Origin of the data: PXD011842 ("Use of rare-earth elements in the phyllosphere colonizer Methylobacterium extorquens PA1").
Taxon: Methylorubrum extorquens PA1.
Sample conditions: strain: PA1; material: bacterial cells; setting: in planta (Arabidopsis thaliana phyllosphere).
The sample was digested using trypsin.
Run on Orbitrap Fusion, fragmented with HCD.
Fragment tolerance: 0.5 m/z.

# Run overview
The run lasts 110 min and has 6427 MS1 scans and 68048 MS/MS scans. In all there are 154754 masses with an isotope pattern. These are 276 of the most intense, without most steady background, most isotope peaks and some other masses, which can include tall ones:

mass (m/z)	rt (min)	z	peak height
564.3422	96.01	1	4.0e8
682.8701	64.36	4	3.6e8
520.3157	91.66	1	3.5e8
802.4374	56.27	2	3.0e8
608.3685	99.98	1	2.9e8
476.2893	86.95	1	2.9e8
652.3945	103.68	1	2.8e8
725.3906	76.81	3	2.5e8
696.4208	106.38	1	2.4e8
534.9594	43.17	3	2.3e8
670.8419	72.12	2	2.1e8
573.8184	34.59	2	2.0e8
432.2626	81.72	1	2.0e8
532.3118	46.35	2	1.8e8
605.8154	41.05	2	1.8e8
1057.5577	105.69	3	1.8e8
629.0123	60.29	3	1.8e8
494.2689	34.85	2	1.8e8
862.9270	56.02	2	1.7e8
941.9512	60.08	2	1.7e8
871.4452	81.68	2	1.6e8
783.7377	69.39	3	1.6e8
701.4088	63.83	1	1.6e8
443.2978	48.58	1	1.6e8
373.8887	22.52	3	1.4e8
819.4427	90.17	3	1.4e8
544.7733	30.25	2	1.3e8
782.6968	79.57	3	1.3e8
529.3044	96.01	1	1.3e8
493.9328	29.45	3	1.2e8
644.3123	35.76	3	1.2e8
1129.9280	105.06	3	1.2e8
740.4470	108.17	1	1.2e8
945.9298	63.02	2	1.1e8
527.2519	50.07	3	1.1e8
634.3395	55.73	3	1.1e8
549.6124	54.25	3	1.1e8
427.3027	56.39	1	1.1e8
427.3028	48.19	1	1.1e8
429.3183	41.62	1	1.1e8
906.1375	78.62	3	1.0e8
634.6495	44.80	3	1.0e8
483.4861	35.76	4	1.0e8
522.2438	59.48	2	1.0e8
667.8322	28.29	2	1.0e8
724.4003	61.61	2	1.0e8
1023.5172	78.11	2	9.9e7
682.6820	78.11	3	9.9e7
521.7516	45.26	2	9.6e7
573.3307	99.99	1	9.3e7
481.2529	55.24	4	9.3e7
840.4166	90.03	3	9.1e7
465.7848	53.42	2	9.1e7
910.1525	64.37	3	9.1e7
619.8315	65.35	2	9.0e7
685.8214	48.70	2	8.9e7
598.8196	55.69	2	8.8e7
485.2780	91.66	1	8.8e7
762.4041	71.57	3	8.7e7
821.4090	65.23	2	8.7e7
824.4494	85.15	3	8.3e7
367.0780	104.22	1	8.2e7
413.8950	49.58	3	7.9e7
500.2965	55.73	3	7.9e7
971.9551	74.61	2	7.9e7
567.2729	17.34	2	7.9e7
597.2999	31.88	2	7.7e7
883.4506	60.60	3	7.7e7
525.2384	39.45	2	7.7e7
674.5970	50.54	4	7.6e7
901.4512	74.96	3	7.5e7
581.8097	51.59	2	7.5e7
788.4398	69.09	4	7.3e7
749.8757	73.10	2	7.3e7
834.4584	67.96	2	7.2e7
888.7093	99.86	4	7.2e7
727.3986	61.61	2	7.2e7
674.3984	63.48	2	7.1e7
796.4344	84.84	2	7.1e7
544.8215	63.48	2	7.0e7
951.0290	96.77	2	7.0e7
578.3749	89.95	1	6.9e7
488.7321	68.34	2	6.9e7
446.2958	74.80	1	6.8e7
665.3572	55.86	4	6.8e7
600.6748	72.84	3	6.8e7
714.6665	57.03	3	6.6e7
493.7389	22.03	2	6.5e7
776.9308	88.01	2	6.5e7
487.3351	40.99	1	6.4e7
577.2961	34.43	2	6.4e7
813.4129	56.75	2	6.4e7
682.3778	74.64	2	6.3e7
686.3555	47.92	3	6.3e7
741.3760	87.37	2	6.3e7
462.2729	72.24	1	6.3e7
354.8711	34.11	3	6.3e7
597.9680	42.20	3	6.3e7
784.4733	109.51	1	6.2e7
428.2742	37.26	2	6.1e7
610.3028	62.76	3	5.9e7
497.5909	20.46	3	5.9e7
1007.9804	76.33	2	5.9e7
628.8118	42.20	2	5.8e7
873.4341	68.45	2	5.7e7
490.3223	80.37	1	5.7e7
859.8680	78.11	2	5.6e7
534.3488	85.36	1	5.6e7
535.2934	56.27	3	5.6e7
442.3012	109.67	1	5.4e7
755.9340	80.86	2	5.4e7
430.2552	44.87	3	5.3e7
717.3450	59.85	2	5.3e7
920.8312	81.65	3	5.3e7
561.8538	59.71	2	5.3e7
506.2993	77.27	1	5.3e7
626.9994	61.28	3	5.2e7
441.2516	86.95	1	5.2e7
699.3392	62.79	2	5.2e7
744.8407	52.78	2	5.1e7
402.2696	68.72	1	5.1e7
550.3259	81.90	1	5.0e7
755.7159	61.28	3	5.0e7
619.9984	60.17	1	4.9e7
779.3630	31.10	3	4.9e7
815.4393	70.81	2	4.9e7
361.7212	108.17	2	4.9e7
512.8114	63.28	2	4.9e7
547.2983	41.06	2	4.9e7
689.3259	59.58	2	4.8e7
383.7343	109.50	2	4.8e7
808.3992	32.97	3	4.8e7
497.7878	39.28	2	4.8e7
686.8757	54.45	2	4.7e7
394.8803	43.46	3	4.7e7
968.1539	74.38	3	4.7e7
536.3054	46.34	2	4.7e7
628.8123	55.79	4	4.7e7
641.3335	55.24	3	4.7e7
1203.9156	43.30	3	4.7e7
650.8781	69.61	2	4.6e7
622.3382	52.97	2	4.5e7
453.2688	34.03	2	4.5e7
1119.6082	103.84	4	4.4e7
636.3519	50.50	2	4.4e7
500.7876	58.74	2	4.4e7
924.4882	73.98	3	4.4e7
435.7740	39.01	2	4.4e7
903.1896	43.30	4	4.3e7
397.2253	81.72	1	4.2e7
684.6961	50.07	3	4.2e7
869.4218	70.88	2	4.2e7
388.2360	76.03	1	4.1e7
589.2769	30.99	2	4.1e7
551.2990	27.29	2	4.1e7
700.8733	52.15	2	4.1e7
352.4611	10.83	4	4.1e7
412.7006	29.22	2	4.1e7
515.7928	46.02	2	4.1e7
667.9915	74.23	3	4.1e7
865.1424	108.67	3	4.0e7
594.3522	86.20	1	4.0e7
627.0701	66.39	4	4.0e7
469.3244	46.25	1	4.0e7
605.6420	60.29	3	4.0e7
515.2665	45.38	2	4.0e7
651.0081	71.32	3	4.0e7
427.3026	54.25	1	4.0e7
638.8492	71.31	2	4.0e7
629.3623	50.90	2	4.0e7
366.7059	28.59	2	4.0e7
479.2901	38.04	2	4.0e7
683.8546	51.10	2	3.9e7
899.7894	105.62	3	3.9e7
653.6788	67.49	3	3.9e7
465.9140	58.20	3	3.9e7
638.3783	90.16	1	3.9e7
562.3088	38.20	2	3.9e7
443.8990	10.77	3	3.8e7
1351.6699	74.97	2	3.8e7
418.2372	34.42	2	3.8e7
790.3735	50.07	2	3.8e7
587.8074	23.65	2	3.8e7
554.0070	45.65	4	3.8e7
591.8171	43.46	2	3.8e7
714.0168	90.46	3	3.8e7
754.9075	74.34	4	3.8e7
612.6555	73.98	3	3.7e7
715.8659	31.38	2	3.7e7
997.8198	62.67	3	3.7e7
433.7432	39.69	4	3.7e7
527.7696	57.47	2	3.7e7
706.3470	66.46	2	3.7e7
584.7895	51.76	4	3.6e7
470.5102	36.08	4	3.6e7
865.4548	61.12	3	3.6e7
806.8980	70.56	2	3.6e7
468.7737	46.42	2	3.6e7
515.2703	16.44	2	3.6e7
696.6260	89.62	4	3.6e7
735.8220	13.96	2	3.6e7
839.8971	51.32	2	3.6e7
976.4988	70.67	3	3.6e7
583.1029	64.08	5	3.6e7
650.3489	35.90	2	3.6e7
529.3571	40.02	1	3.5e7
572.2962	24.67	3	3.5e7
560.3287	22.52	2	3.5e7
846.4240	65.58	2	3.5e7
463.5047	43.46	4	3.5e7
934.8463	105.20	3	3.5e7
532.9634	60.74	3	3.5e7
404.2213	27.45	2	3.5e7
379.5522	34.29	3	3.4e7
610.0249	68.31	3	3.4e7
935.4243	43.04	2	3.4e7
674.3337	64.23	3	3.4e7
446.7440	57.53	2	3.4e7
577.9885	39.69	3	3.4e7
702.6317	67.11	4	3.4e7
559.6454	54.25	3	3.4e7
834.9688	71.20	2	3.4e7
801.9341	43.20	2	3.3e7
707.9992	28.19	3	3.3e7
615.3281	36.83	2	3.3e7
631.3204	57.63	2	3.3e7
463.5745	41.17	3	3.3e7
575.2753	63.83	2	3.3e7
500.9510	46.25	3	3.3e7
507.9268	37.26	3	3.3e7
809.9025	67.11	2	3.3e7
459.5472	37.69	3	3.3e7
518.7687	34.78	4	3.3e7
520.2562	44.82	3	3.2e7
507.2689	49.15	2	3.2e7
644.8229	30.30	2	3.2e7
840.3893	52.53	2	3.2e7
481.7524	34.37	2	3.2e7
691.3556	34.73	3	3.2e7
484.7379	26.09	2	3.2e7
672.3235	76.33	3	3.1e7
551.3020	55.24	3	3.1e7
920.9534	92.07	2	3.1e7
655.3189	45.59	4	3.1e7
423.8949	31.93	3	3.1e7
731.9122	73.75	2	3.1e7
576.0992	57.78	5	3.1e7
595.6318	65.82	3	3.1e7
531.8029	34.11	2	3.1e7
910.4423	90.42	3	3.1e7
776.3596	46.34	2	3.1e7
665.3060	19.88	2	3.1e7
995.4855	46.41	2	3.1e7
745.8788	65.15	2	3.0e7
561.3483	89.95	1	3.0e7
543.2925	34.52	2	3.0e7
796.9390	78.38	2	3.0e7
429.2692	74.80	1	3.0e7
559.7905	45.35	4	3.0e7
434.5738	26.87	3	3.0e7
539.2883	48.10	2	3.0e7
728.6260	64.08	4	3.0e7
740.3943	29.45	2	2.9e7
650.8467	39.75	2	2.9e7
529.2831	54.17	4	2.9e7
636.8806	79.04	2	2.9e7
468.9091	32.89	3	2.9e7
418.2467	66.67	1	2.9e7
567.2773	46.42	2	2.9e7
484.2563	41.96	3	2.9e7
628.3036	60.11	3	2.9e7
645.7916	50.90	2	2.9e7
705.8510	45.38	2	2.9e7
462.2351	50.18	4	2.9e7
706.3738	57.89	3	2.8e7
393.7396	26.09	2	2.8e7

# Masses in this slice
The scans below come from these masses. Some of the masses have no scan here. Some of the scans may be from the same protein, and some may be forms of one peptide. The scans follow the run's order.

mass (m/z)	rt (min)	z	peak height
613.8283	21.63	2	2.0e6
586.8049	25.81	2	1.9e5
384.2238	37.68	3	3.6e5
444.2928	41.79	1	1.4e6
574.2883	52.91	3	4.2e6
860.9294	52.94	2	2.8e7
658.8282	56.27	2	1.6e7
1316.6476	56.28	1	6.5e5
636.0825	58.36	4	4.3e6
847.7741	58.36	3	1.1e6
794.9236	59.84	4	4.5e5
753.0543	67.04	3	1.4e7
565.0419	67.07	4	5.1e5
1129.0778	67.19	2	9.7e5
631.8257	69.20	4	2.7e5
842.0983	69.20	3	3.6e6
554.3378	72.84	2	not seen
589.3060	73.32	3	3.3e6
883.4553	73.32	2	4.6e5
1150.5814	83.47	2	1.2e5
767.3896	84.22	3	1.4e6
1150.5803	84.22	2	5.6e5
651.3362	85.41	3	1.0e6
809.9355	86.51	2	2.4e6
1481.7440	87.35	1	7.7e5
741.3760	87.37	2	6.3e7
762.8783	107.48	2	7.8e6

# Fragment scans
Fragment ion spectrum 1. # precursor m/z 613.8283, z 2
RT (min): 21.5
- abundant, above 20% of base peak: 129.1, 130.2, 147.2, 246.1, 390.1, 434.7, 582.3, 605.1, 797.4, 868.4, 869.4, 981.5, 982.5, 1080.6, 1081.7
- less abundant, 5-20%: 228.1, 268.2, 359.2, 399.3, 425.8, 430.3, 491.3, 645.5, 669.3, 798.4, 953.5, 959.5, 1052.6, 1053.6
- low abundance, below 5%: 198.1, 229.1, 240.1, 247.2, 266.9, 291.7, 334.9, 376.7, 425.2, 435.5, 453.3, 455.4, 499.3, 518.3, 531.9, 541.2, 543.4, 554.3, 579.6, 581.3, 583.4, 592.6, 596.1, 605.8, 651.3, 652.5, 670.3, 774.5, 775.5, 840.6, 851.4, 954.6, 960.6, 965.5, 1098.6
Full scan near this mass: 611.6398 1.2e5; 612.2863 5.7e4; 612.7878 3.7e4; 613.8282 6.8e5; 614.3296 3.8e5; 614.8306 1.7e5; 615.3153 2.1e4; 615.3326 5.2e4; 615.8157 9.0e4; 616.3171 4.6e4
Assignment: (-17.03)-QRGQESQALVK (prob. 99%)
Protein: Dehydrogenase (BK022_18175, A0A1S1P2Q2, Methylorubrum extorquens)
Ions assigned: 129.1 [y1-H2O], 147.2 [y1], 228.1 [y2-H2O], 240.1 [a2], 246.1 [y2], 268.2 [b2], 359.2 [y3], 399.3 [b7(2+)], 425.2 [a4], 430.3 [y4], 434.7 [b8(2+)], 453.3 [b4], 582.3 [b5], 583.4 [b5+i], 605.1 [prec-H2O(2+)], 645.5 [y6], 651.3 [b6-H2O], 669.3 [b6], 670.3 [b6+i], 774.5 [y7], 775.5 [y7+i], 797.4 [b7], 798.4 [b7+i], 851.4 [b8-NH3], 868.4 [b8], 869.4 [b8+i], 953.5 [a9], 959.5 [y9], 960.6 [y9+i], 981.5 [b9], 982.5 [b9+i], 1052.6 [a10], 1080.6 [b10], 1081.7 [b10+i], 1098.6 [y10-NH3]

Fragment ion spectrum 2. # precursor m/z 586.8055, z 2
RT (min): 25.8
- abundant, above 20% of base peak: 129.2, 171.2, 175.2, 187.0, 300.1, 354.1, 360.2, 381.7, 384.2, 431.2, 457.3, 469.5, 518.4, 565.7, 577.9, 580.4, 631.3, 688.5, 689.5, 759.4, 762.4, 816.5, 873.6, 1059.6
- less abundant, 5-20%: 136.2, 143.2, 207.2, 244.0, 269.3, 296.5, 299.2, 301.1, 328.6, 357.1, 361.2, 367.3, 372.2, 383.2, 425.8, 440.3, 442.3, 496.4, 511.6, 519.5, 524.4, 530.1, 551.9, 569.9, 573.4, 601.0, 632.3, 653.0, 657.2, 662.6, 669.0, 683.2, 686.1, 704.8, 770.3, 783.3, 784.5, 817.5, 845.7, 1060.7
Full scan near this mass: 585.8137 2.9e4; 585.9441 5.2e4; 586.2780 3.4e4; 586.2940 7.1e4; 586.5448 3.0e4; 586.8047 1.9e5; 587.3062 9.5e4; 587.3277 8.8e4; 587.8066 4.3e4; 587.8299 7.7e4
Assignment: IGEGGAGLSAGQR (prob. 99%)
Protein: Putative type I secretion system ATPase (KEC54_15400, A0A1P8QTH4, Methylorubrum extorquens)
Ions assigned: 143.2 [a2], 171.2 [b2], 175.2 [y1], 300.1 [b3], 357.1 [b4], 360.2 [y3], 361.2 [y3+i], 431.2 [y4], 518.4 [y5], 519.5 [y5+i], 524.4 [b7-H2O], 577.9 [prec-H2O(2+)], 631.3 [y6], 632.3 [y6+i], 688.5 [y7], 689.5 [y7+i], 759.4 [y8], 816.5 [y9], 817.5 [y9+i], 873.6 [y10], 1059.6 [y12], 1060.7 [y12+i]

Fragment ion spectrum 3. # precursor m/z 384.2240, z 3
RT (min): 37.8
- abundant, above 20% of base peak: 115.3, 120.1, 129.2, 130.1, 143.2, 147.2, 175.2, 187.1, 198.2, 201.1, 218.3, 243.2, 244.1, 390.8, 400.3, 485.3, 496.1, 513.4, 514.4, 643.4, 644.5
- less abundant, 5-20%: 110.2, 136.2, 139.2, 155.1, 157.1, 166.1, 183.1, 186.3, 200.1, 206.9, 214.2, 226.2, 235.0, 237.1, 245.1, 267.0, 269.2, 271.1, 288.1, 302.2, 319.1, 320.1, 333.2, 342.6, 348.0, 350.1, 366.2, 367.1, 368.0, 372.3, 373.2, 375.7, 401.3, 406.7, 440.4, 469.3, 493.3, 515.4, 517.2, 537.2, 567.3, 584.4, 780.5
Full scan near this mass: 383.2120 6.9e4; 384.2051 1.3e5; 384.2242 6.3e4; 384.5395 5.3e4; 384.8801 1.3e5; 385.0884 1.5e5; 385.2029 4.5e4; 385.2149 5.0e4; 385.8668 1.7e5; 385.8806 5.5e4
Assignment: AAEVHELILR (prob. 99%)
Protein: Putative type I secretion system ATPase (KEC54_15400, A0A1P8QTH4, Methylorubrum extorquens)
Ions assigned: 110.2 [immonium H], 143.2 [b2], 157.1 [y1-H2O], 175.2 [y1], 201.1 [y3(2+)], 244.1 [a3], 288.1 [y2], 319.1 [b6(2+)], 375.7 [b7(2+)], 390.8 [y6(2+)], 440.4 [y7(2+)], 514.4 [y4], 515.4 [y4+i], 643.4 [y5], 644.5 [y5+i], 780.5 [y6]

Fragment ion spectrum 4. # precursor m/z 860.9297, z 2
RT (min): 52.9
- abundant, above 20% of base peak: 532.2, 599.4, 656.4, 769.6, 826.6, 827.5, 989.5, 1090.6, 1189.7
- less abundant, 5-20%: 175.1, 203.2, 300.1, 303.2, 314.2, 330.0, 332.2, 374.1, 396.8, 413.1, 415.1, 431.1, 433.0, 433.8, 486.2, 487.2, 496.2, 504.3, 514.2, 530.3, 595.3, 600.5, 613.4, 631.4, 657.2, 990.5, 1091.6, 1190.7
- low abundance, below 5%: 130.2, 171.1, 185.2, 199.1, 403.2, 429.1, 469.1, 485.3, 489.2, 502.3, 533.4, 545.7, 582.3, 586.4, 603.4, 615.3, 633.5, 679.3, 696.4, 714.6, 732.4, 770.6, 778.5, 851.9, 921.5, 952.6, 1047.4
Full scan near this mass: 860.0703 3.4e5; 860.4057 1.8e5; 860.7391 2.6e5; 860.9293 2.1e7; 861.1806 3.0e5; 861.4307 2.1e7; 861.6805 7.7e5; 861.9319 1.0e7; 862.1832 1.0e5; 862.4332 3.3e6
Assignment: TTDDVVTYGLGPQAQR (prob. 99%)
Protein: Dehydrogenase (BK022_18175, A0A1S1P2Q2, Methylorubrum extorquens)
Ions assigned: 175.1 [y1 or a2], 185.2 [b2-H2O], 203.2 [b2], 300.1 [b3-H2O], 303.2 [y2], 374.1 [y3], 415.1 [b4-H2O], 433.0 [b4], 485.3 [y4-NH3], 502.3 [y4], 504.3 [a5], 514.2 [b5-H2O], 532.2 [b5], 533.4 [b5+i], 582.3 [y5-NH3], 595.3 [y11(2+)], 599.4 [y5], 600.5 [y5+i], 603.4 [a6], 613.4 [b6-H2O], 631.4 [b6], 656.4 [y6], 657.2 [y6+i], 732.4 [b7], 769.6 [y7], 770.6 [y7+i], 826.6 [y8], 827.5 [y8+i], 851.9 [prec-H2O(2+)], 952.6 [b9], 989.5 [y9], 990.5 [y9+i], 1047.4 [b10-H2O], 1090.6 [y10], 1091.6 [y10+i], 1189.7 [y11], 1190.7 [y11+i]

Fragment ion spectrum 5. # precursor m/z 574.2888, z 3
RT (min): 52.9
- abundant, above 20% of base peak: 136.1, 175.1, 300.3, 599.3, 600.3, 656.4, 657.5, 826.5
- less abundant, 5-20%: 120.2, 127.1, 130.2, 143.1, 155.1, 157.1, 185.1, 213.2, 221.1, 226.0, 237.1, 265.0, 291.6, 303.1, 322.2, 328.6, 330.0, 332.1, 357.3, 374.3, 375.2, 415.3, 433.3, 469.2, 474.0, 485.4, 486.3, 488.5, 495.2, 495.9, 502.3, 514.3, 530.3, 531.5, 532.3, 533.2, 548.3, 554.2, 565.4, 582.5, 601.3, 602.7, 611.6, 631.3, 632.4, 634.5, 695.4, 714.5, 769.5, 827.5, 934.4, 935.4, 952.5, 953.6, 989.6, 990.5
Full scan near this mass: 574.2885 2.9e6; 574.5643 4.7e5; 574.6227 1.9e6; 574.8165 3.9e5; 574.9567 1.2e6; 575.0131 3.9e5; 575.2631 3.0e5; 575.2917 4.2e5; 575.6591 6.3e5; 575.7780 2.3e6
The same neutral mass as scan 4, at another charge and at about the same time. The peaks in common include scan 4's b9, y3, y4, y5, y6, y7, y8 and y9.
Assignment: TTDDVVTYGLGPQAQR (prob. 99%)
Protein: Dehydrogenase (BK022_18175, A0A1S1P2Q2, Methylorubrum extorquens)
Ions assigned: 136.1 [immonium Y], 157.1 [y1-H2O], 175.1 [y1], 185.1 [b2-H2O], 300.3 [y5(2+)], 328.6 [y6(2+)], 374.3 [y3], 415.3 [b4-H2O], 433.3 [b4], 495.2 [y9(2+)], 502.3 [y4], 599.3 [y5], 600.3 [y5+i], 631.3 [b6], 656.4 [y6], 657.5 [y6+i], 769.5 [y7], 826.5 [y8], 934.4 [b9-H2O], 952.5 [b9], 989.6 [y9], 990.5 [y9+i]

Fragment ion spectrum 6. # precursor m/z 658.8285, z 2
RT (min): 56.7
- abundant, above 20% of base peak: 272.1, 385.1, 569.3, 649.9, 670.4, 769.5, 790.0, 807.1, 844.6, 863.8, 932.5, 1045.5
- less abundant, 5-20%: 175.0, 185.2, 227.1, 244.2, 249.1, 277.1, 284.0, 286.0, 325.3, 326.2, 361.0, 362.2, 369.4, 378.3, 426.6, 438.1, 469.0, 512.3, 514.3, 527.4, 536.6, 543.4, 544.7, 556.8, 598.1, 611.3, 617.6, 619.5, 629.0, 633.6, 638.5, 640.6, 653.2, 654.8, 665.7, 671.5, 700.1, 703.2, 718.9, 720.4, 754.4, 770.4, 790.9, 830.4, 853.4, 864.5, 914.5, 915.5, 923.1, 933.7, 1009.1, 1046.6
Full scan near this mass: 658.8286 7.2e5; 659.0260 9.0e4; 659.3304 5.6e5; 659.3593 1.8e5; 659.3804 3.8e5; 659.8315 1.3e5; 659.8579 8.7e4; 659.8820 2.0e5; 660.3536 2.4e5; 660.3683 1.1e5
Assignment: DGVLYVTGSYSR (prob. 99%)
Protein: Dehydrogenase (BK022_18175, A0A1S1P2Q2, Methylorubrum extorquens)
Ions assigned: 244.2 [a3 or y2-H2O], 272.1 [b3], 385.1 [b4], 512.3 [y4], 569.3 [y5], 649.9 [prec-H2O(2+)], 670.4 [y6], 671.5 [y6+i], 769.5 [y7], 770.4 [y7+i], 914.5 [y8-H2O], 915.5 [y8-NH3], 932.5 [y8], 933.7 [y8+i], 1045.5 [y9], 1046.6 [y9+i]

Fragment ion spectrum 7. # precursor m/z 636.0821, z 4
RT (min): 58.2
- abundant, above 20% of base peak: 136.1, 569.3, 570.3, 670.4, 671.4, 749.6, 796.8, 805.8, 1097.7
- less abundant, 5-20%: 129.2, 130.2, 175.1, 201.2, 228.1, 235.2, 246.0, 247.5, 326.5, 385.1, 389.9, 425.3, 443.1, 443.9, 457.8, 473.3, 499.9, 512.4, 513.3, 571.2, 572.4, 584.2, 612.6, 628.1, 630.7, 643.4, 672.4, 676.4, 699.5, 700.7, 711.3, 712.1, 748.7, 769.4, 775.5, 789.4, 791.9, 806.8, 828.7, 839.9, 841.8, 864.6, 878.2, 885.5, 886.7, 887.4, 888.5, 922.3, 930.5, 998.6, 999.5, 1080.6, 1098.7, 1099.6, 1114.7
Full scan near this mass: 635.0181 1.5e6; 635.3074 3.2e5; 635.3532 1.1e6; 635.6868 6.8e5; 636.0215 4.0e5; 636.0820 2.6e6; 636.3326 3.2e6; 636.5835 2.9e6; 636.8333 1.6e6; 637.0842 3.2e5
Against scan 6, the neutral mass is about 1224.66 Da heavier. Shared peaks include that scan's y4, y5, y6 and y7.
Assignment: QRGQESQALVKDGVLYVTGSYSR (prob. 99%)
Protein: Dehydrogenase (BK022_18175, A0A1S1P2Q2, Methylorubrum extorquens)
Ions assigned: 136.1 [immonium Y], 175.1 [y1], 425.3 [y3], 512.4 [y4], 569.3 [y5], 570.3 [y5+i], 670.4 [y6], 671.4 [y6+i], 699.5 [b13(2+)], 769.4 [y7], 805.8 [b15(2+)], 864.6 [y16(2+)], 885.5 [b8], 887.4 [b16(2+)], 998.6 [b9], 999.5 [b9+i], 1080.6 [b10-NH3], 1097.7 [b10], 1098.7 [b10+i]

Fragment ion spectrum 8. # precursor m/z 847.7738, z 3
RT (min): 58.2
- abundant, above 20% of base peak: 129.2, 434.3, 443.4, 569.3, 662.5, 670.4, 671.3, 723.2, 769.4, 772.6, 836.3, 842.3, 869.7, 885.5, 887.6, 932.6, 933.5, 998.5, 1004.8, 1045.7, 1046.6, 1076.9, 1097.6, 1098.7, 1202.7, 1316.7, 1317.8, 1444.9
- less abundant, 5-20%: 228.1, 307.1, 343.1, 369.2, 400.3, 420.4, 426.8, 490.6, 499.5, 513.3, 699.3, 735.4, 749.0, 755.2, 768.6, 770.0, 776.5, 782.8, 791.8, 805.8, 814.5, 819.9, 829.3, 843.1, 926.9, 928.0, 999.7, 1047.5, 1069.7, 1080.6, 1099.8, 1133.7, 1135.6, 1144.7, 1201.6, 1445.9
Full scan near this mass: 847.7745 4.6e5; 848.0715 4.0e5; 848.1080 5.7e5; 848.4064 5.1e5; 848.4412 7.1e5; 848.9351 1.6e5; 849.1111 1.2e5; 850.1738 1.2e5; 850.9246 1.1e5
Same neutral mass as scan 7, in a different charge state and at about the same time. The peaks in common include that scan's b8, b9, b10, b13(2+), y5, y6 and y7.
Assignment: QRGQESQALVKDGVLYVTGSYSR (prob. 99%)
Protein: Dehydrogenase (BK022_18175, A0A1S1P2Q2, Methylorubrum extorquens)
Ions assigned: 443.4 [b8(2+)], 569.3 [y5], 670.4 [y6], 671.3 [b12(2+)], 699.3 [b13(2+)], 723.2 [y13(2+)], 749.0 [b14(2+)], 769.4 [y7], 772.6 [y14(2+)], 814.5 [b7], 829.3 [y15(2+)], 885.5 [b8], 932.6 [y8], 933.5 [y8+i], 998.5 [b9], 999.7 [b9+i], 1045.7 [y9], 1046.6 [y9+i], 1080.6 [b10-NH3], 1097.6 [b10], 1144.7 [y10], 1201.6 [y11], 1316.7 [y12], 1444.9 [y13], 1445.9 [y13+i]

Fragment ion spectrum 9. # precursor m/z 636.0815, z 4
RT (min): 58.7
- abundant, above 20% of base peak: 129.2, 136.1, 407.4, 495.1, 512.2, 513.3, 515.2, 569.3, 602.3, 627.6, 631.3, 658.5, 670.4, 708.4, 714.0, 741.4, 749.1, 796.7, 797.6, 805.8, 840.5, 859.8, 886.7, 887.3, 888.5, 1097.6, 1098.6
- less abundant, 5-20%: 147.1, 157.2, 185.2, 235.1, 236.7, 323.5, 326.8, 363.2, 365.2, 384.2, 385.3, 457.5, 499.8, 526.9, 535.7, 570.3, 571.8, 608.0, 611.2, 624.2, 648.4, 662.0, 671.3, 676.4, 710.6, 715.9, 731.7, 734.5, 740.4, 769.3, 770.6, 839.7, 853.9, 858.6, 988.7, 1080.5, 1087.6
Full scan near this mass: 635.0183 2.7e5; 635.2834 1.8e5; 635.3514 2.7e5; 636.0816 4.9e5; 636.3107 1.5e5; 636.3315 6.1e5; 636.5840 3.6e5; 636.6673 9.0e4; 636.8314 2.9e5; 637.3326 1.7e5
The same precursor as scan 7 and at about the same time. Shared peaks include that scan's b10, b15(2+), b16(2+), y4, y5, y6 and y7.
Assignment: QRGQESQALVKDGVLYVTGSYSR (prob. 99%)
Protein: Dehydrogenase (BK022_18175, A0A1S1P2Q2, Methylorubrum extorquens)
Ions assigned: 136.1 [immonium Y], 157.2 [y1-H2O], 499.8 [b9(2+) or b14(3+)], 512.2 [y4], 569.3 [y5], 570.3 [y5+i], 662.0 [b12-H2O(2+)], 670.4 [y6], 671.3 [y6+i], 749.1 [b14(2+)], 769.3 [y7], 805.8 [b15(2+)], 887.3 [b16(2+)], 1080.5 [b10-NH3], 1097.6 [b10], 1098.6 [b10+i]

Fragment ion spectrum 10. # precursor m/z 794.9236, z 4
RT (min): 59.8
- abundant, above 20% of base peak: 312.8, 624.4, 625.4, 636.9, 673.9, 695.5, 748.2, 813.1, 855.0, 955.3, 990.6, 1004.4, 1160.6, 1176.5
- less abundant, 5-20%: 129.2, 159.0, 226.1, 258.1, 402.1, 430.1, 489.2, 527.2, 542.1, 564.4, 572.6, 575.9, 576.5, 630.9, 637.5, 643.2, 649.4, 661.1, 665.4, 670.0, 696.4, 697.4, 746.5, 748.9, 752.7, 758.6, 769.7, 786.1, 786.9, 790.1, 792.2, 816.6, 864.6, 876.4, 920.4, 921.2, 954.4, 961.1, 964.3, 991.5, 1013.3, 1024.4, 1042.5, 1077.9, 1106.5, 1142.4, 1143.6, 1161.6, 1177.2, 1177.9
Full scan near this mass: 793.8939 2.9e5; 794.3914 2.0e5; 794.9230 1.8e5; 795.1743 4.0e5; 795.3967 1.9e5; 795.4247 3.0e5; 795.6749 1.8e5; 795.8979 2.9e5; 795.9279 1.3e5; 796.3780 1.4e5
Assignment: LPQTERPHALPAPSETISVEGASIAPPGTPR (prob. 90%)
Protein: Putative type I secretion system ATPase (KEC54_15400, A0A1P8QTH4, Methylorubrum extorquens)
Ions assigned: 312.8 [y6(2+)], 430.1 [y4], 527.2 [y5], 572.6 [b10(2+)], 624.4 [y6], 625.4 [y6+i], 695.5 [y7], 696.4 [y7+i], 786.1 [y24(3+)], 813.1 [b15(2+)], 1013.3 [b19(2+)], 1077.9 [b20(2+)], 1106.5 [b21(2+)]

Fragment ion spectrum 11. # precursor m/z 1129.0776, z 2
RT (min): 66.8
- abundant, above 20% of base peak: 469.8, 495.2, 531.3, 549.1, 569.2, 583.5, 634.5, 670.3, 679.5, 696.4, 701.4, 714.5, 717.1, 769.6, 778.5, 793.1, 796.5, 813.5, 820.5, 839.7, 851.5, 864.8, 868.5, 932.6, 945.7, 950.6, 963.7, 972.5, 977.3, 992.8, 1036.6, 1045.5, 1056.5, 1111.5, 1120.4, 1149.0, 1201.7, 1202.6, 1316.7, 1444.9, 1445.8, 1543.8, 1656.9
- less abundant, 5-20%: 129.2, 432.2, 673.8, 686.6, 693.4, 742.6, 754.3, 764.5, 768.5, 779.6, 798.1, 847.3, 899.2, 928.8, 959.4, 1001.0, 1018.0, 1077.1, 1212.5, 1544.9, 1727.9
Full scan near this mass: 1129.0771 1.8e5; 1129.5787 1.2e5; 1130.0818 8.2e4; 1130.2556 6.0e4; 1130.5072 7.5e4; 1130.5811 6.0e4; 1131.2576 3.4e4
Compared with scan 9, the neutral mass is about 284.16 Da lighter. Shared peaks include scan 9's y5, y6 and y7. Shifted by that mass: scan 9's b10 to 813.5 (b8 here).
Assignment: GQESQALVKDGVLYVTGSYSR (prob. 99%)
Protein: Dehydrogenase (BK022_18175, A0A1S1P2Q2, Methylorubrum extorquens)
Ions assigned: 495.2 [y4-NH3], 569.2 [y5], 583.5 [b6-H2O], 670.3 [y6], 696.4 [b7-H2O], 714.5 [b7], 769.6 [y7], 796.5 [b8-NH3], 813.5 [b8], 864.8 [y16(2+)], 928.8 [y17(2+)], 932.6 [y8], 1036.6 [y19(2+)], 1045.5 [y9], 1056.5 [b10], 1120.4 [prec-H2O(2+)], 1201.7 [y11], 1202.6 [y11+i], 1212.5 [b12], 1316.7 [y12], 1444.9 [y13], 1445.8 [y13+i], 1543.8 [y14], 1544.9 [y14+i], 1656.9 [y15], 1727.9 [y16 or b17-H2O]

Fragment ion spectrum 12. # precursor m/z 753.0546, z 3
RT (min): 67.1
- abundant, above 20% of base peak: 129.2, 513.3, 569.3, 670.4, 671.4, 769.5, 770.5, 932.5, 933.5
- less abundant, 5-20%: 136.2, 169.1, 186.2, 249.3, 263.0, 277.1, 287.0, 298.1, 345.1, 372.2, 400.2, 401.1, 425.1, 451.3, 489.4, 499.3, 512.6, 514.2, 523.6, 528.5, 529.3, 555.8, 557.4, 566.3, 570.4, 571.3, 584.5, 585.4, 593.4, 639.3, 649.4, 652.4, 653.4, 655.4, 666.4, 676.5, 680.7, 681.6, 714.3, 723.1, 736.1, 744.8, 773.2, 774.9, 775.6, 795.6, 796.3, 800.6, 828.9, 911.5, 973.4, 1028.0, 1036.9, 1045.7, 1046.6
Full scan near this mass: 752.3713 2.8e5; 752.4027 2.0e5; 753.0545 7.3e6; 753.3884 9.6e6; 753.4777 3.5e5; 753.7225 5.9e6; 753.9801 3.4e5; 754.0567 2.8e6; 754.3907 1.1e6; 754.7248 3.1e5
Same neutral mass as scan 11, in a different charge state and at about the same time. Recurring here: scan 11's y5, y6, y7, y8, y9 and y19(2+).
Assignment: GQESQALVKDGVLYVTGSYSR (prob. 99%)
Protein: Dehydrogenase (BK022_18175, A0A1S1P2Q2, Methylorubrum extorquens)
Ions assigned: 136.2 [immonium Y], 169.1 [b2-NH3], 186.2 [b2], 298.1 [b3-NH3], 425.1 [y3], 513.3 [b5-NH3], 514.2 [b5-NH3+i], 523.6 [y9(2+)], 557.4 [b11(2+)], 569.3 [y5], 570.4 [y5+i], 652.4 [y6-H2O], 670.4 [y6], 671.4 [y6+i], 723.1 [y13(2+)], 736.1 [b14-H2O(2+)], 769.5 [y7], 795.6 [b8-H2O], 828.9 [y15(2+)], 932.5 [y8], 933.5 [y8+i], 1036.9 [y19(2+)], 1045.7 [y9], 1046.6 [y9+i]

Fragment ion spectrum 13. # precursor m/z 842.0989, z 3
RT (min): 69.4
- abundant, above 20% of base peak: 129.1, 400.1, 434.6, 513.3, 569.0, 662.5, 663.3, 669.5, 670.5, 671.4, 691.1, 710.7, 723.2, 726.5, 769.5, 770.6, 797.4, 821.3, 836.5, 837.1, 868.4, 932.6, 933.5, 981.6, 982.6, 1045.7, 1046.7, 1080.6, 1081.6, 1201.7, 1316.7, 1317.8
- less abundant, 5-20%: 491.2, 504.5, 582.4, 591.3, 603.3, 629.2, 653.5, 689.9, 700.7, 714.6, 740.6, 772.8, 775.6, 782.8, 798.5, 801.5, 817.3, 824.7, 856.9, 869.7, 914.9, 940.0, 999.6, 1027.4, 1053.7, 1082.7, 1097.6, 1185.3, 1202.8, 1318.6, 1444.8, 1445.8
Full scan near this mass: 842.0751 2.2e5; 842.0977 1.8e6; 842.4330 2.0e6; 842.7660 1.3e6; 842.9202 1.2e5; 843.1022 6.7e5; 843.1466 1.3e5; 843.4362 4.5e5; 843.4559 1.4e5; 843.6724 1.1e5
Relative to scan 9, this peptide measures about 17.02 Da lighter. Recurring here: that scan's y6 and y7. Shifted by that mass, divided by the ion's charge: that scan's b10 to 1080.6, b14(2+) to 740.6.
Assignment: (-17.03)-QRGQESQALVKDGVLYVTGSYSR (prob. 99%)
Protein: Dehydrogenase (BK022_18175, A0A1S1P2Q2, Methylorubrum extorquens)
Ions assigned: 434.6 [b8(2+)], 582.4 [b5], 662.5 [b12(2+)], 670.5 [y6], 691.1 [b13(2+)], 723.2 [y13(2+)], 740.6 [b14(2+)], 769.5 [y7], 772.8 [y14(2+)], 797.4 [b7], 798.5 [b7+i], 836.5 [prec-H2O(3+)], 868.4 [b8], 869.7 [b16-H2O(2+)], 932.6 [y8], 933.5 [y8+i], 981.6 [b9], 982.6 [b9+i], 1045.7 [y9], 1046.7 [y9+i], 1080.6 [b10], 1201.7 [y11], 1202.8 [y11+i], 1316.7 [y12], 1444.8 [y13]

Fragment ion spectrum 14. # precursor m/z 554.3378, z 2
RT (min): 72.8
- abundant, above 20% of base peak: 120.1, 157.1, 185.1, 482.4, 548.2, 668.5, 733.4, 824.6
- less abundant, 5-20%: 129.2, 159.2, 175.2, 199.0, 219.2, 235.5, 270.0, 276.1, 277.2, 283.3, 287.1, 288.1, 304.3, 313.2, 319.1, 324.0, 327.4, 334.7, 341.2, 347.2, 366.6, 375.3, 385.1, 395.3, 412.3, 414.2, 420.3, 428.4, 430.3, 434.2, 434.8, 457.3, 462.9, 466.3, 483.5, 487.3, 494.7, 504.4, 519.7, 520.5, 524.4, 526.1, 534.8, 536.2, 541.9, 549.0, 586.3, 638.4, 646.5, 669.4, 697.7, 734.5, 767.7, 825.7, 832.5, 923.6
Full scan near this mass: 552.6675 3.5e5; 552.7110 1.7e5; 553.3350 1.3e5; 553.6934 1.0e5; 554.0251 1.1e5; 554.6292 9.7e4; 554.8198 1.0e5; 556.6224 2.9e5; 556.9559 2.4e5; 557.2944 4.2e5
Assignment: ALVGVWPPIR (prob. 99%)
Protein: Putative type I secretion system ATPase (KEC54_15400, A0A1P8QTH4, Methylorubrum extorquens)
Ions assigned: 157.1 [a2 or y1-H2O], 159.2 [immonium W], 175.2 [y1], 185.1 [b2], 313.2 [a4], 334.7 [y5(2+)], 341.2 [b4], 482.4 [y4], 483.5 [y4+i], 668.5 [y5], 669.4 [y5+i], 767.7 [y6], 824.6 [y7], 825.7 [y7+i], 923.6 [y8]

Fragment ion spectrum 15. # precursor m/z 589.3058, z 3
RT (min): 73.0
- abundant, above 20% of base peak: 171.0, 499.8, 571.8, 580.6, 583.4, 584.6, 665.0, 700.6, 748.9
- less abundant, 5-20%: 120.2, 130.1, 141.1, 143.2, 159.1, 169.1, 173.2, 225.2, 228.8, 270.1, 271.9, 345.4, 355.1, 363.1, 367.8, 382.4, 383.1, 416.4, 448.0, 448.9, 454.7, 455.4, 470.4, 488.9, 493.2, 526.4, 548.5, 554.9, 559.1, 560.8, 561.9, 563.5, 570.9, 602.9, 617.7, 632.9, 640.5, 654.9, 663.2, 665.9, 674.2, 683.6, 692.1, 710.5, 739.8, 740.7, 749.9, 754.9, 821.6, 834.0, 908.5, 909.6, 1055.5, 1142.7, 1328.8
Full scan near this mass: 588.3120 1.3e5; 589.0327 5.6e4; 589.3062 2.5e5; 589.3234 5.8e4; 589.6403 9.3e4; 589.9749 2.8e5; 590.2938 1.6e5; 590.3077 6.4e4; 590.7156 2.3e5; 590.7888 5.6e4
Assignment: GLVPAWSFSFGGEKQR (prob. 99%)
Protein: Dehydrogenase (BK022_18175, A0A1S1P2Q2, Methylorubrum extorquens)
Ions assigned: 120.2 [immonium F], 143.2 [a2], 159.1 [immonium W], 171.0 [b2], 270.1 [b3], 454.7 [y8(2+)], 499.8 [y13(3+)], 571.8 [y10(2+)], 583.4 [prec-H2O(3+)], 665.0 [y11(2+)], 674.2 [y6], 700.6 [y12(2+)], 748.9 [y13(2+)], 821.6 [y7], 908.5 [y8], 909.6 [y8+i], 1055.5 [y9], 1142.7 [y10], 1328.8 [y11]

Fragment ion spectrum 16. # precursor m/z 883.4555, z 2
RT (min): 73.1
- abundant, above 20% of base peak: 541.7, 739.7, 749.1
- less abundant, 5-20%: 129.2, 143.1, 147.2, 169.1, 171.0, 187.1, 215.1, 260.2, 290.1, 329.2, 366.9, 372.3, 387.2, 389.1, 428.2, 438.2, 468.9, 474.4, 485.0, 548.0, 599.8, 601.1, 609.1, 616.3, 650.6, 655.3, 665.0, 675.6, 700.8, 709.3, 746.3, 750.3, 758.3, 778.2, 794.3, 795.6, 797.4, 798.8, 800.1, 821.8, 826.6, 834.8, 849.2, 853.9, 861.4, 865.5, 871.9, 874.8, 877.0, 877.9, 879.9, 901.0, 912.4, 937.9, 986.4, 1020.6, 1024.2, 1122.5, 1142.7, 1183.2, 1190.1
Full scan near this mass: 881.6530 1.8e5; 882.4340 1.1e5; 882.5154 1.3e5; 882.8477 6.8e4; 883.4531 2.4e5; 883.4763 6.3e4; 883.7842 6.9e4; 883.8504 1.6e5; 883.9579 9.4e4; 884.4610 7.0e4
Same neutral mass as scan 15, in a different charge state and at about the same time. The peaks in common include that scan's b2, y10, y11(2+) and y13(2+).
Assignment: GLVPAWSFSFGGEKQR (prob. 90%)
Protein: Dehydrogenase (BK022_18175, A0A1S1P2Q2, Methylorubrum extorquens)
Ions assigned: 143.1 [a2], 171.0 [b2], 438.2 [b5], 665.0 [y11(2+)], 749.1 [y13(2+)], 1142.7 [y10]

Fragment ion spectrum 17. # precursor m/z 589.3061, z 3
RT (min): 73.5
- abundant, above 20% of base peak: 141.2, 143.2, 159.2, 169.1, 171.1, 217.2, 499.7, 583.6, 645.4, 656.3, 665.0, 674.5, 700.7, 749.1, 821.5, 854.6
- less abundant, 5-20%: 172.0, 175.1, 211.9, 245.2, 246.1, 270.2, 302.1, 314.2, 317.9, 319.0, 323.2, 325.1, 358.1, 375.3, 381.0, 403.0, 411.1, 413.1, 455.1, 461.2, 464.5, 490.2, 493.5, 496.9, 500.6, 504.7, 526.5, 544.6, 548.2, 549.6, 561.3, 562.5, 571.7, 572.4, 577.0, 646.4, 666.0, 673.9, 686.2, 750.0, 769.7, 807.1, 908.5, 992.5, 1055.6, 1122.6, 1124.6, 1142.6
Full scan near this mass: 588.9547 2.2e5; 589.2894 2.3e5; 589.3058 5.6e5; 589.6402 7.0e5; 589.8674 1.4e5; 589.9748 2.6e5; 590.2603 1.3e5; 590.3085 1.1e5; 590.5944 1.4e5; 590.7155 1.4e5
The same neutral mass as scan 16, in a different charge state and at about the same time. Recurring here: that scan's b2, y10, y11(2+) and y13(2+).
Assignment: GLVPAWSFSFGGEKQR (prob. 99%)
Protein: Dehydrogenase (BK022_18175, A0A1S1P2Q2, Methylorubrum extorquens)
Ions assigned: 143.2 [a2], 159.2 [immonium W], 171.1 [b2], 175.1 [y1], 270.2 [b3], 455.1 [y8(2+)], 464.5 [b9-H2O(2+)], 499.7 [y13(3+)], 583.6 [prec-H2O(3+)], 665.0 [y11(2+)], 674.5 [y6], 700.7 [y12(2+)], 749.1 [y13(2+)], 821.5 [y7], 854.6 [y15(2+)], 908.5 [y8], 1055.6 [y9], 1124.6 [y10-H2O], 1142.6 [y10]

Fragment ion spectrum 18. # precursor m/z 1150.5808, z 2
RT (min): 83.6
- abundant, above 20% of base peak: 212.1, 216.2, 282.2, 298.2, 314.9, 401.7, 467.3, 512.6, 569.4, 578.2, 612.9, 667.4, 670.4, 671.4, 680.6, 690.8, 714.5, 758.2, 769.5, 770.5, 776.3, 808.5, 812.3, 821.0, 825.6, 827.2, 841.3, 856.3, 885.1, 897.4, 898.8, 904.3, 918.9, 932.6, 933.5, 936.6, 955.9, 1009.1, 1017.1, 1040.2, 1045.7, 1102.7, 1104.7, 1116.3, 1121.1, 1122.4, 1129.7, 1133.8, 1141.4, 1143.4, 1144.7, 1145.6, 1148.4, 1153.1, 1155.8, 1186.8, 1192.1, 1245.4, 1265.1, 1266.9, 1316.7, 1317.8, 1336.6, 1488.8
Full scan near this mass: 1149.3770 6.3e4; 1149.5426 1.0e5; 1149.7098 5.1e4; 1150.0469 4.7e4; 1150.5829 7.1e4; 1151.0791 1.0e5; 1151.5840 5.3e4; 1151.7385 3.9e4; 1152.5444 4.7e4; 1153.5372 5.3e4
Against scan 12, this peptide measures about 43.01 Da heavier. The peaks in common include that scan's y5, y6, y7, y8 and y9.
Assignment: GQESQALVK(+43.01)DGVLYVTGSYSR (prob. 85%) / something else (prob. 15%)
Protein: Dehydrogenase (BK022_18175, A0A1S1P2Q2, Methylorubrum extorquens)
Ions assigned: 298.2 [b3-NH3], 569.4 [y5], 670.4 [y6], 671.4 [y6+i], 714.5 [b7], 769.5 [y7], 932.6 [y8], 1045.7 [y9], 1122.4 [y20(2+)], 1141.4 [prec-H2O(2+)], 1144.7 [y10], 1145.6 [y10+i], 1316.7 [y12]

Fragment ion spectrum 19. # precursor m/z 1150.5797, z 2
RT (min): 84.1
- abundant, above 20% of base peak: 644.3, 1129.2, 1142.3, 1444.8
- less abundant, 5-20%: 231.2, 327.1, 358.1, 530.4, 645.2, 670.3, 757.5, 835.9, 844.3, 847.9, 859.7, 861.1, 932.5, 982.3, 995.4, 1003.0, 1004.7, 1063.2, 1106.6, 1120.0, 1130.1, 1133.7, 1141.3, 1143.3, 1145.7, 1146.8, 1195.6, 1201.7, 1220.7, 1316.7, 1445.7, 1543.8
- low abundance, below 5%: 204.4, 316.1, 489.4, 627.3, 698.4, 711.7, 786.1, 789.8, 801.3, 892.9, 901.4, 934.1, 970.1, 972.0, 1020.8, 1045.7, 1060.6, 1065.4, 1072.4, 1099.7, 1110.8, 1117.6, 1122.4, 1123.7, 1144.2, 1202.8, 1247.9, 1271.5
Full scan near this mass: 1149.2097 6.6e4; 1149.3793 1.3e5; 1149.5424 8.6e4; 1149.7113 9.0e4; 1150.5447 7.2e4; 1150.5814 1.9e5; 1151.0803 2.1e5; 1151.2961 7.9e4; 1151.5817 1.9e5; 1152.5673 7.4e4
The same precursor as scan 18 and at about the same time. A modification may sit on another residue here, which would move the fragments between the two sites. The peaks in common include that scan's y6, y8, y9 and y12.
Assignment: (+43.01)-GQESQALVKDGVLYVTGSYSR (prob. 85%) / something else (prob. 15%)
Protein: Dehydrogenase (BK022_18175, A0A1S1P2Q2, Methylorubrum extorquens)
Ions assigned: 358.1 [b3], 627.3 [b6-NH3], 644.3 [b6], 645.2 [b6+i], 670.3 [y6], 757.5 [b7], 932.5 [y8], 1045.7 [y9], 1099.7 [b10], 1201.7 [y11], 1202.8 [y11+i], 1316.7 [y12], 1444.8 [y13], 1445.7 [y13+i], 1543.8 [y14]

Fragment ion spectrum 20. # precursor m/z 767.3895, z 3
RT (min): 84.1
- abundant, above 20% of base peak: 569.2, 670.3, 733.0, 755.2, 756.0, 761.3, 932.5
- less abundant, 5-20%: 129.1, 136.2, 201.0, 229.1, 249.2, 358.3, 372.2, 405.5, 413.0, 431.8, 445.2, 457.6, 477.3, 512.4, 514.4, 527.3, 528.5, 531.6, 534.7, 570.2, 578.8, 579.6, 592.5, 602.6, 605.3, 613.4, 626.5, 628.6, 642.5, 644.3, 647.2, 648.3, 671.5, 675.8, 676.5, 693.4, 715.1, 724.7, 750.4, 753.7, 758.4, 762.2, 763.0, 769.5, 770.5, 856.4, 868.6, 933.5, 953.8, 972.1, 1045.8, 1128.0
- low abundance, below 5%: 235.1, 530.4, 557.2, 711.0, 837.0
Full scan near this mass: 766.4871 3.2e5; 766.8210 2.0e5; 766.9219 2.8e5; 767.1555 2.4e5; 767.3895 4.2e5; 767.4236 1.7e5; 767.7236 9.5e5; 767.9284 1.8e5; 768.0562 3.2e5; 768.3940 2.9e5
Same neutral mass as scan 18, in a different charge state and at about the same time. A modification may sit on another residue here, which would move the fragments between the two sites. Shared peaks include scan 18's y5, y6, y7, y8 and y9.
Assignment: (+43.01)-GQESQALVKDGVLYVTGSYSR (prob. 85%) / something else (prob. 15%)
Protein: Dehydrogenase (BK022_18175, A0A1S1P2Q2, Methylorubrum extorquens)
Ions assigned: 136.2 [immonium Y], 229.1 [b2], 358.3 [b3], 445.2 [b4], 512.4 [y4], 569.2 [y5], 570.2 [y5+i], 578.8 [b11(2+)], 592.5 [y11-H2O(2+)], 628.6 [b12(2+)], 644.3 [b6], 670.3 [y6], 671.5 [y6+i], 761.3 [prec-H2O(3+)], 769.5 [y7], 770.5 [y7+i], 856.4 [b8], 932.5 [y8], 933.5 [y8+i], 972.1 [y18(2+)], 1045.8 [y9]

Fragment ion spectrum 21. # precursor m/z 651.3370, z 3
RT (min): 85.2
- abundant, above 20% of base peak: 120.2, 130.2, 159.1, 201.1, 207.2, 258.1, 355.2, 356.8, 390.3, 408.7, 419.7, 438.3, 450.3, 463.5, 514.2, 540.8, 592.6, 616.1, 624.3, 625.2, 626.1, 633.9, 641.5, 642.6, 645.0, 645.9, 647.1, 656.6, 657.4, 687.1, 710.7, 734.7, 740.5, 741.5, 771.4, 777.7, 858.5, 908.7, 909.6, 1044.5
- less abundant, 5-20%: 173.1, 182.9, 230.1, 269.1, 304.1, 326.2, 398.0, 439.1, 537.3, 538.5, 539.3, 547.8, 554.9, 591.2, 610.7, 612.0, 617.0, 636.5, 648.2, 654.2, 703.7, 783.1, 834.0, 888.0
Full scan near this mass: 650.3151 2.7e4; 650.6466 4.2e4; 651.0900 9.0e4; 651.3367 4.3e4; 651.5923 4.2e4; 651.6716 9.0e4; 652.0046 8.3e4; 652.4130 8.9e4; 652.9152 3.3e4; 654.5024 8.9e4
Assignment: DNIKGLVPAWSFSFGGEK (prob. 99%)
Protein: Dehydrogenase (BK022_18175, A0A1S1P2Q2, Methylorubrum extorquens)
Ions assigned: 120.2 [immonium F], 159.1 [immonium W], 230.1 [b2], 326.2 [b3-NH3], 390.3 [y4], 537.3 [y5], 547.8 [b10(2+)], 624.3 [y6], 641.5 [b6], 656.6 [y12(2+)], 740.5 [b7], 741.5 [y14(2+)], 771.4 [y7], 858.5 [y8], 908.7 [b9], 1044.5 [y9]

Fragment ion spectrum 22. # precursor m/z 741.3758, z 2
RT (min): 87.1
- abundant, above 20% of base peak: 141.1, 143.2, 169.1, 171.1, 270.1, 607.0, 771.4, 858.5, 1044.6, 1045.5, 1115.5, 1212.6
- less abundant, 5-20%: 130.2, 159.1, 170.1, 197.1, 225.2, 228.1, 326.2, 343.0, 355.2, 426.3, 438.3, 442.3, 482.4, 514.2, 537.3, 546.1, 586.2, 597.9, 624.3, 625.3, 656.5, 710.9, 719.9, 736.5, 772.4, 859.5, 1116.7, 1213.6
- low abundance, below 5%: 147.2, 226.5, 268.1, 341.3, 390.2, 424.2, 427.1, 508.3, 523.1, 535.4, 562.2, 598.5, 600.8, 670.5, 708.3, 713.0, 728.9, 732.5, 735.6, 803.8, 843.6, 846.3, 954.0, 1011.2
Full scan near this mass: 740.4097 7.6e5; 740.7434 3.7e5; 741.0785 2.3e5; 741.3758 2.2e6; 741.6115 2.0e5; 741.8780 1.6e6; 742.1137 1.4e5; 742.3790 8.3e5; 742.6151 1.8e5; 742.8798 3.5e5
Compared with scan 15, this peptide measures about 284.16 Da lighter. Shared peaks include scan 15's b2 and b3. Shifted by that mass, divided by the ion's charge: that scan's y6 to 390.2 (y4 here), y7 to 537.3 (y5 here), y9 to 771.4 (y7 here), y11 to 1044.6 (y9 here), y13(2+) to 607.0 (y11(2+) here).
Assignment: GLVPAWSFSFGGEK (prob. 99%)
Protein: Dehydrogenase (BK022_18175, A0A1S1P2Q2, Methylorubrum extorquens)
Ions assigned: 130.2 [y1-NH3], 143.2 [a2], 147.2 [y1], 159.1 [immonium W], 171.1 [b2], 270.1 [b3], 390.2 [y4], 438.3 [b5], 537.3 [y5], 607.0 [y11(2+)], 624.3 [y6 or b6], 656.5 [y12(2+)], 713.0 [y13(2+)], 732.5 [prec-H2O(2+)], 771.4 [y7], 772.4 [y7+i], 858.5 [y8 or b8], 1044.6 [y9], 1045.5 [y9+i], 1115.5 [y10], 1116.7 [y10+i], 1212.6 [y11], 1213.6 [y11+i]

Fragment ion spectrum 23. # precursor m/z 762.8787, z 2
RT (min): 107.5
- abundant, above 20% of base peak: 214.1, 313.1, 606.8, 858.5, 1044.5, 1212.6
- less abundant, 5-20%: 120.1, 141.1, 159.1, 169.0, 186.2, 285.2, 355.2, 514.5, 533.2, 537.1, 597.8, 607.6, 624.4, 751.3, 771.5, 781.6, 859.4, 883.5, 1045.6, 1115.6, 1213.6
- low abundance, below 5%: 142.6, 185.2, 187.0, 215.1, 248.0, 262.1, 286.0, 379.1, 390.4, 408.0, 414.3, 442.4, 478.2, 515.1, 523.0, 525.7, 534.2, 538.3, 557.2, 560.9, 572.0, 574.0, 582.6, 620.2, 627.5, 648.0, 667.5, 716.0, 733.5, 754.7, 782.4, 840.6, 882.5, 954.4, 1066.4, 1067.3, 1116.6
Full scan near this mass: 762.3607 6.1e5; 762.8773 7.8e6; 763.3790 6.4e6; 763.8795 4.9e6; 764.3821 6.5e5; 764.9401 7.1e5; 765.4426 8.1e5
Compared with scan 22, this peptide measures about 43.01 Da heavier. Shared peaks include that scan's y4, y5, y7, y9, y10, y11 and y11(2+). Moved by the same mass: scan 22's b2 to 214.1, b3 to 313.1.
Assignment: (+43.01)-GLVPAWSFSFGGEK (prob. 85%) / something else (prob. 15%)
Protein: Dehydrogenase (BK022_18175, A0A1S1P2Q2, Methylorubrum extorquens)
Ions assigned: 120.1 [immonium F], 159.1 [immonium W], 186.2 [a2], 214.1 [b2], 285.2 [a3], 313.1 [b3], 390.4 [y4], 523.0 [y9(2+)], 537.1 [y5], 538.3 [y5+i], 606.8 [y11(2+)], 624.4 [y6], 667.5 [b6], 771.5 [y7], 840.6 [y8-H2O], 858.5 [y8], 859.4 [y8+i], 883.5 [b8-H2O], 1044.5 [y9], 1045.6 [y9+i], 1115.6 [y10], 1116.6 [y10+i], 1212.6 [y11], 1213.6 [y11+i]

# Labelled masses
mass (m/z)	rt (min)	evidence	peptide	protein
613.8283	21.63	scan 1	(-17.03)-QRGQESQALVK	Dehydrogenase (A0A1S1P2Q2)
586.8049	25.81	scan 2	IGEGGAGLSAGQR	Putative type I secretion system ATPase (A0A1P8QTH4)
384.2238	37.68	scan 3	AAEVHELILR	Putative type I secretion system ATPase (A0A1P8QTH4)
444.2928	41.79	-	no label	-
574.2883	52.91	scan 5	TTDDVVTYGLGPQAQR	Dehydrogenase (A0A1S1P2Q2)
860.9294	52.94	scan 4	TTDDVVTYGLGPQAQR	Dehydrogenase (A0A1S1P2Q2)
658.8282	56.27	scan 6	DGVLYVTGSYSR	Dehydrogenase (A0A1S1P2Q2)
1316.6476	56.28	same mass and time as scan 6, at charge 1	DGVLYVTGSYSR	Dehydrogenase (A0A1S1P2Q2)
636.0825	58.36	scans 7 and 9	QRGQESQALVKDGVLYVTGSYSR	Dehydrogenase (A0A1S1P2Q2)
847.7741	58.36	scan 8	QRGQESQALVKDGVLYVTGSYSR	Dehydrogenase (A0A1S1P2Q2)
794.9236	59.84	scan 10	LPQTERPHALPAPSETISVEGASIAPPGTPR	Putative type I secretion system ATPase (A0A1P8QTH4)
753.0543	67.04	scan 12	GQESQALVKDGVLYVTGSYSR	Dehydrogenase (A0A1S1P2Q2)
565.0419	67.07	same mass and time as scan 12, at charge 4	GQESQALVKDGVLYVTGSYSR	Dehydrogenase (A0A1S1P2Q2)
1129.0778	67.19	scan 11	GQESQALVKDGVLYVTGSYSR	Dehydrogenase (A0A1S1P2Q2)
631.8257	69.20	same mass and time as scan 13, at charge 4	(-17.03)-QRGQESQALVKDGVLYVTGSYSR	Dehydrogenase (A0A1S1P2Q2)
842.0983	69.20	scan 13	(-17.03)-QRGQESQALVKDGVLYVTGSYSR	Dehydrogenase (A0A1S1P2Q2)
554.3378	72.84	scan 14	ALVGVWPPIR	Putative type I secretion system ATPase (A0A1P8QTH4)
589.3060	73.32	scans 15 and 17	GLVPAWSFSFGGEKQR	Dehydrogenase (A0A1S1P2Q2)
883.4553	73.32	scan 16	GLVPAWSFSFGGEKQR	Dehydrogenase (A0A1S1P2Q2)
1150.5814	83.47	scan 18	GQESQALVK(+43.01)DGVLYVTGSYSR	Dehydrogenase (A0A1S1P2Q2)
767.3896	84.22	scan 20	(+43.01)-GQESQALVKDGVLYVTGSYSR	Dehydrogenase (A0A1S1P2Q2)
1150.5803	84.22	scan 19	(+43.01)-GQESQALVKDGVLYVTGSYSR	Dehydrogenase (A0A1S1P2Q2)
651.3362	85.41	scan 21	DNIKGLVPAWSFSFGGEK	Dehydrogenase (A0A1S1P2Q2)
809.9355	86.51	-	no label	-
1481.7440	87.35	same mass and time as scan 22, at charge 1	GLVPAWSFSFGGEK	Dehydrogenase (A0A1S1P2Q2)
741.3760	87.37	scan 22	GLVPAWSFSFGGEK	Dehydrogenase (A0A1S1P2Q2)
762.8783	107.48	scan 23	(+43.01)-GLVPAWSFSFGGEK	Dehydrogenase (A0A1S1P2Q2)

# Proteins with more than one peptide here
- Scans 1, 4, 5, 6, 7, 8, 9, 11, 12, 13, 15, 16, 17, 18, 19, 20, 21, 22 and 23: 8 peptides of Dehydrogenase (BK022_18175, A0A1S1P2Q2, Methylorubrum extorquens). These scans cover residues 39-54 and 64-104 of its 587 residues.
- Scans 2, 3, 10 and 14: 4 peptides of Putative type I secretion system ATPase (KEC54_15400, A0A1P8QTH4, Methylorubrum extorquens). These scans cover residues 316-346, 378-387, 445-454 and 463-475 of its 582 residues.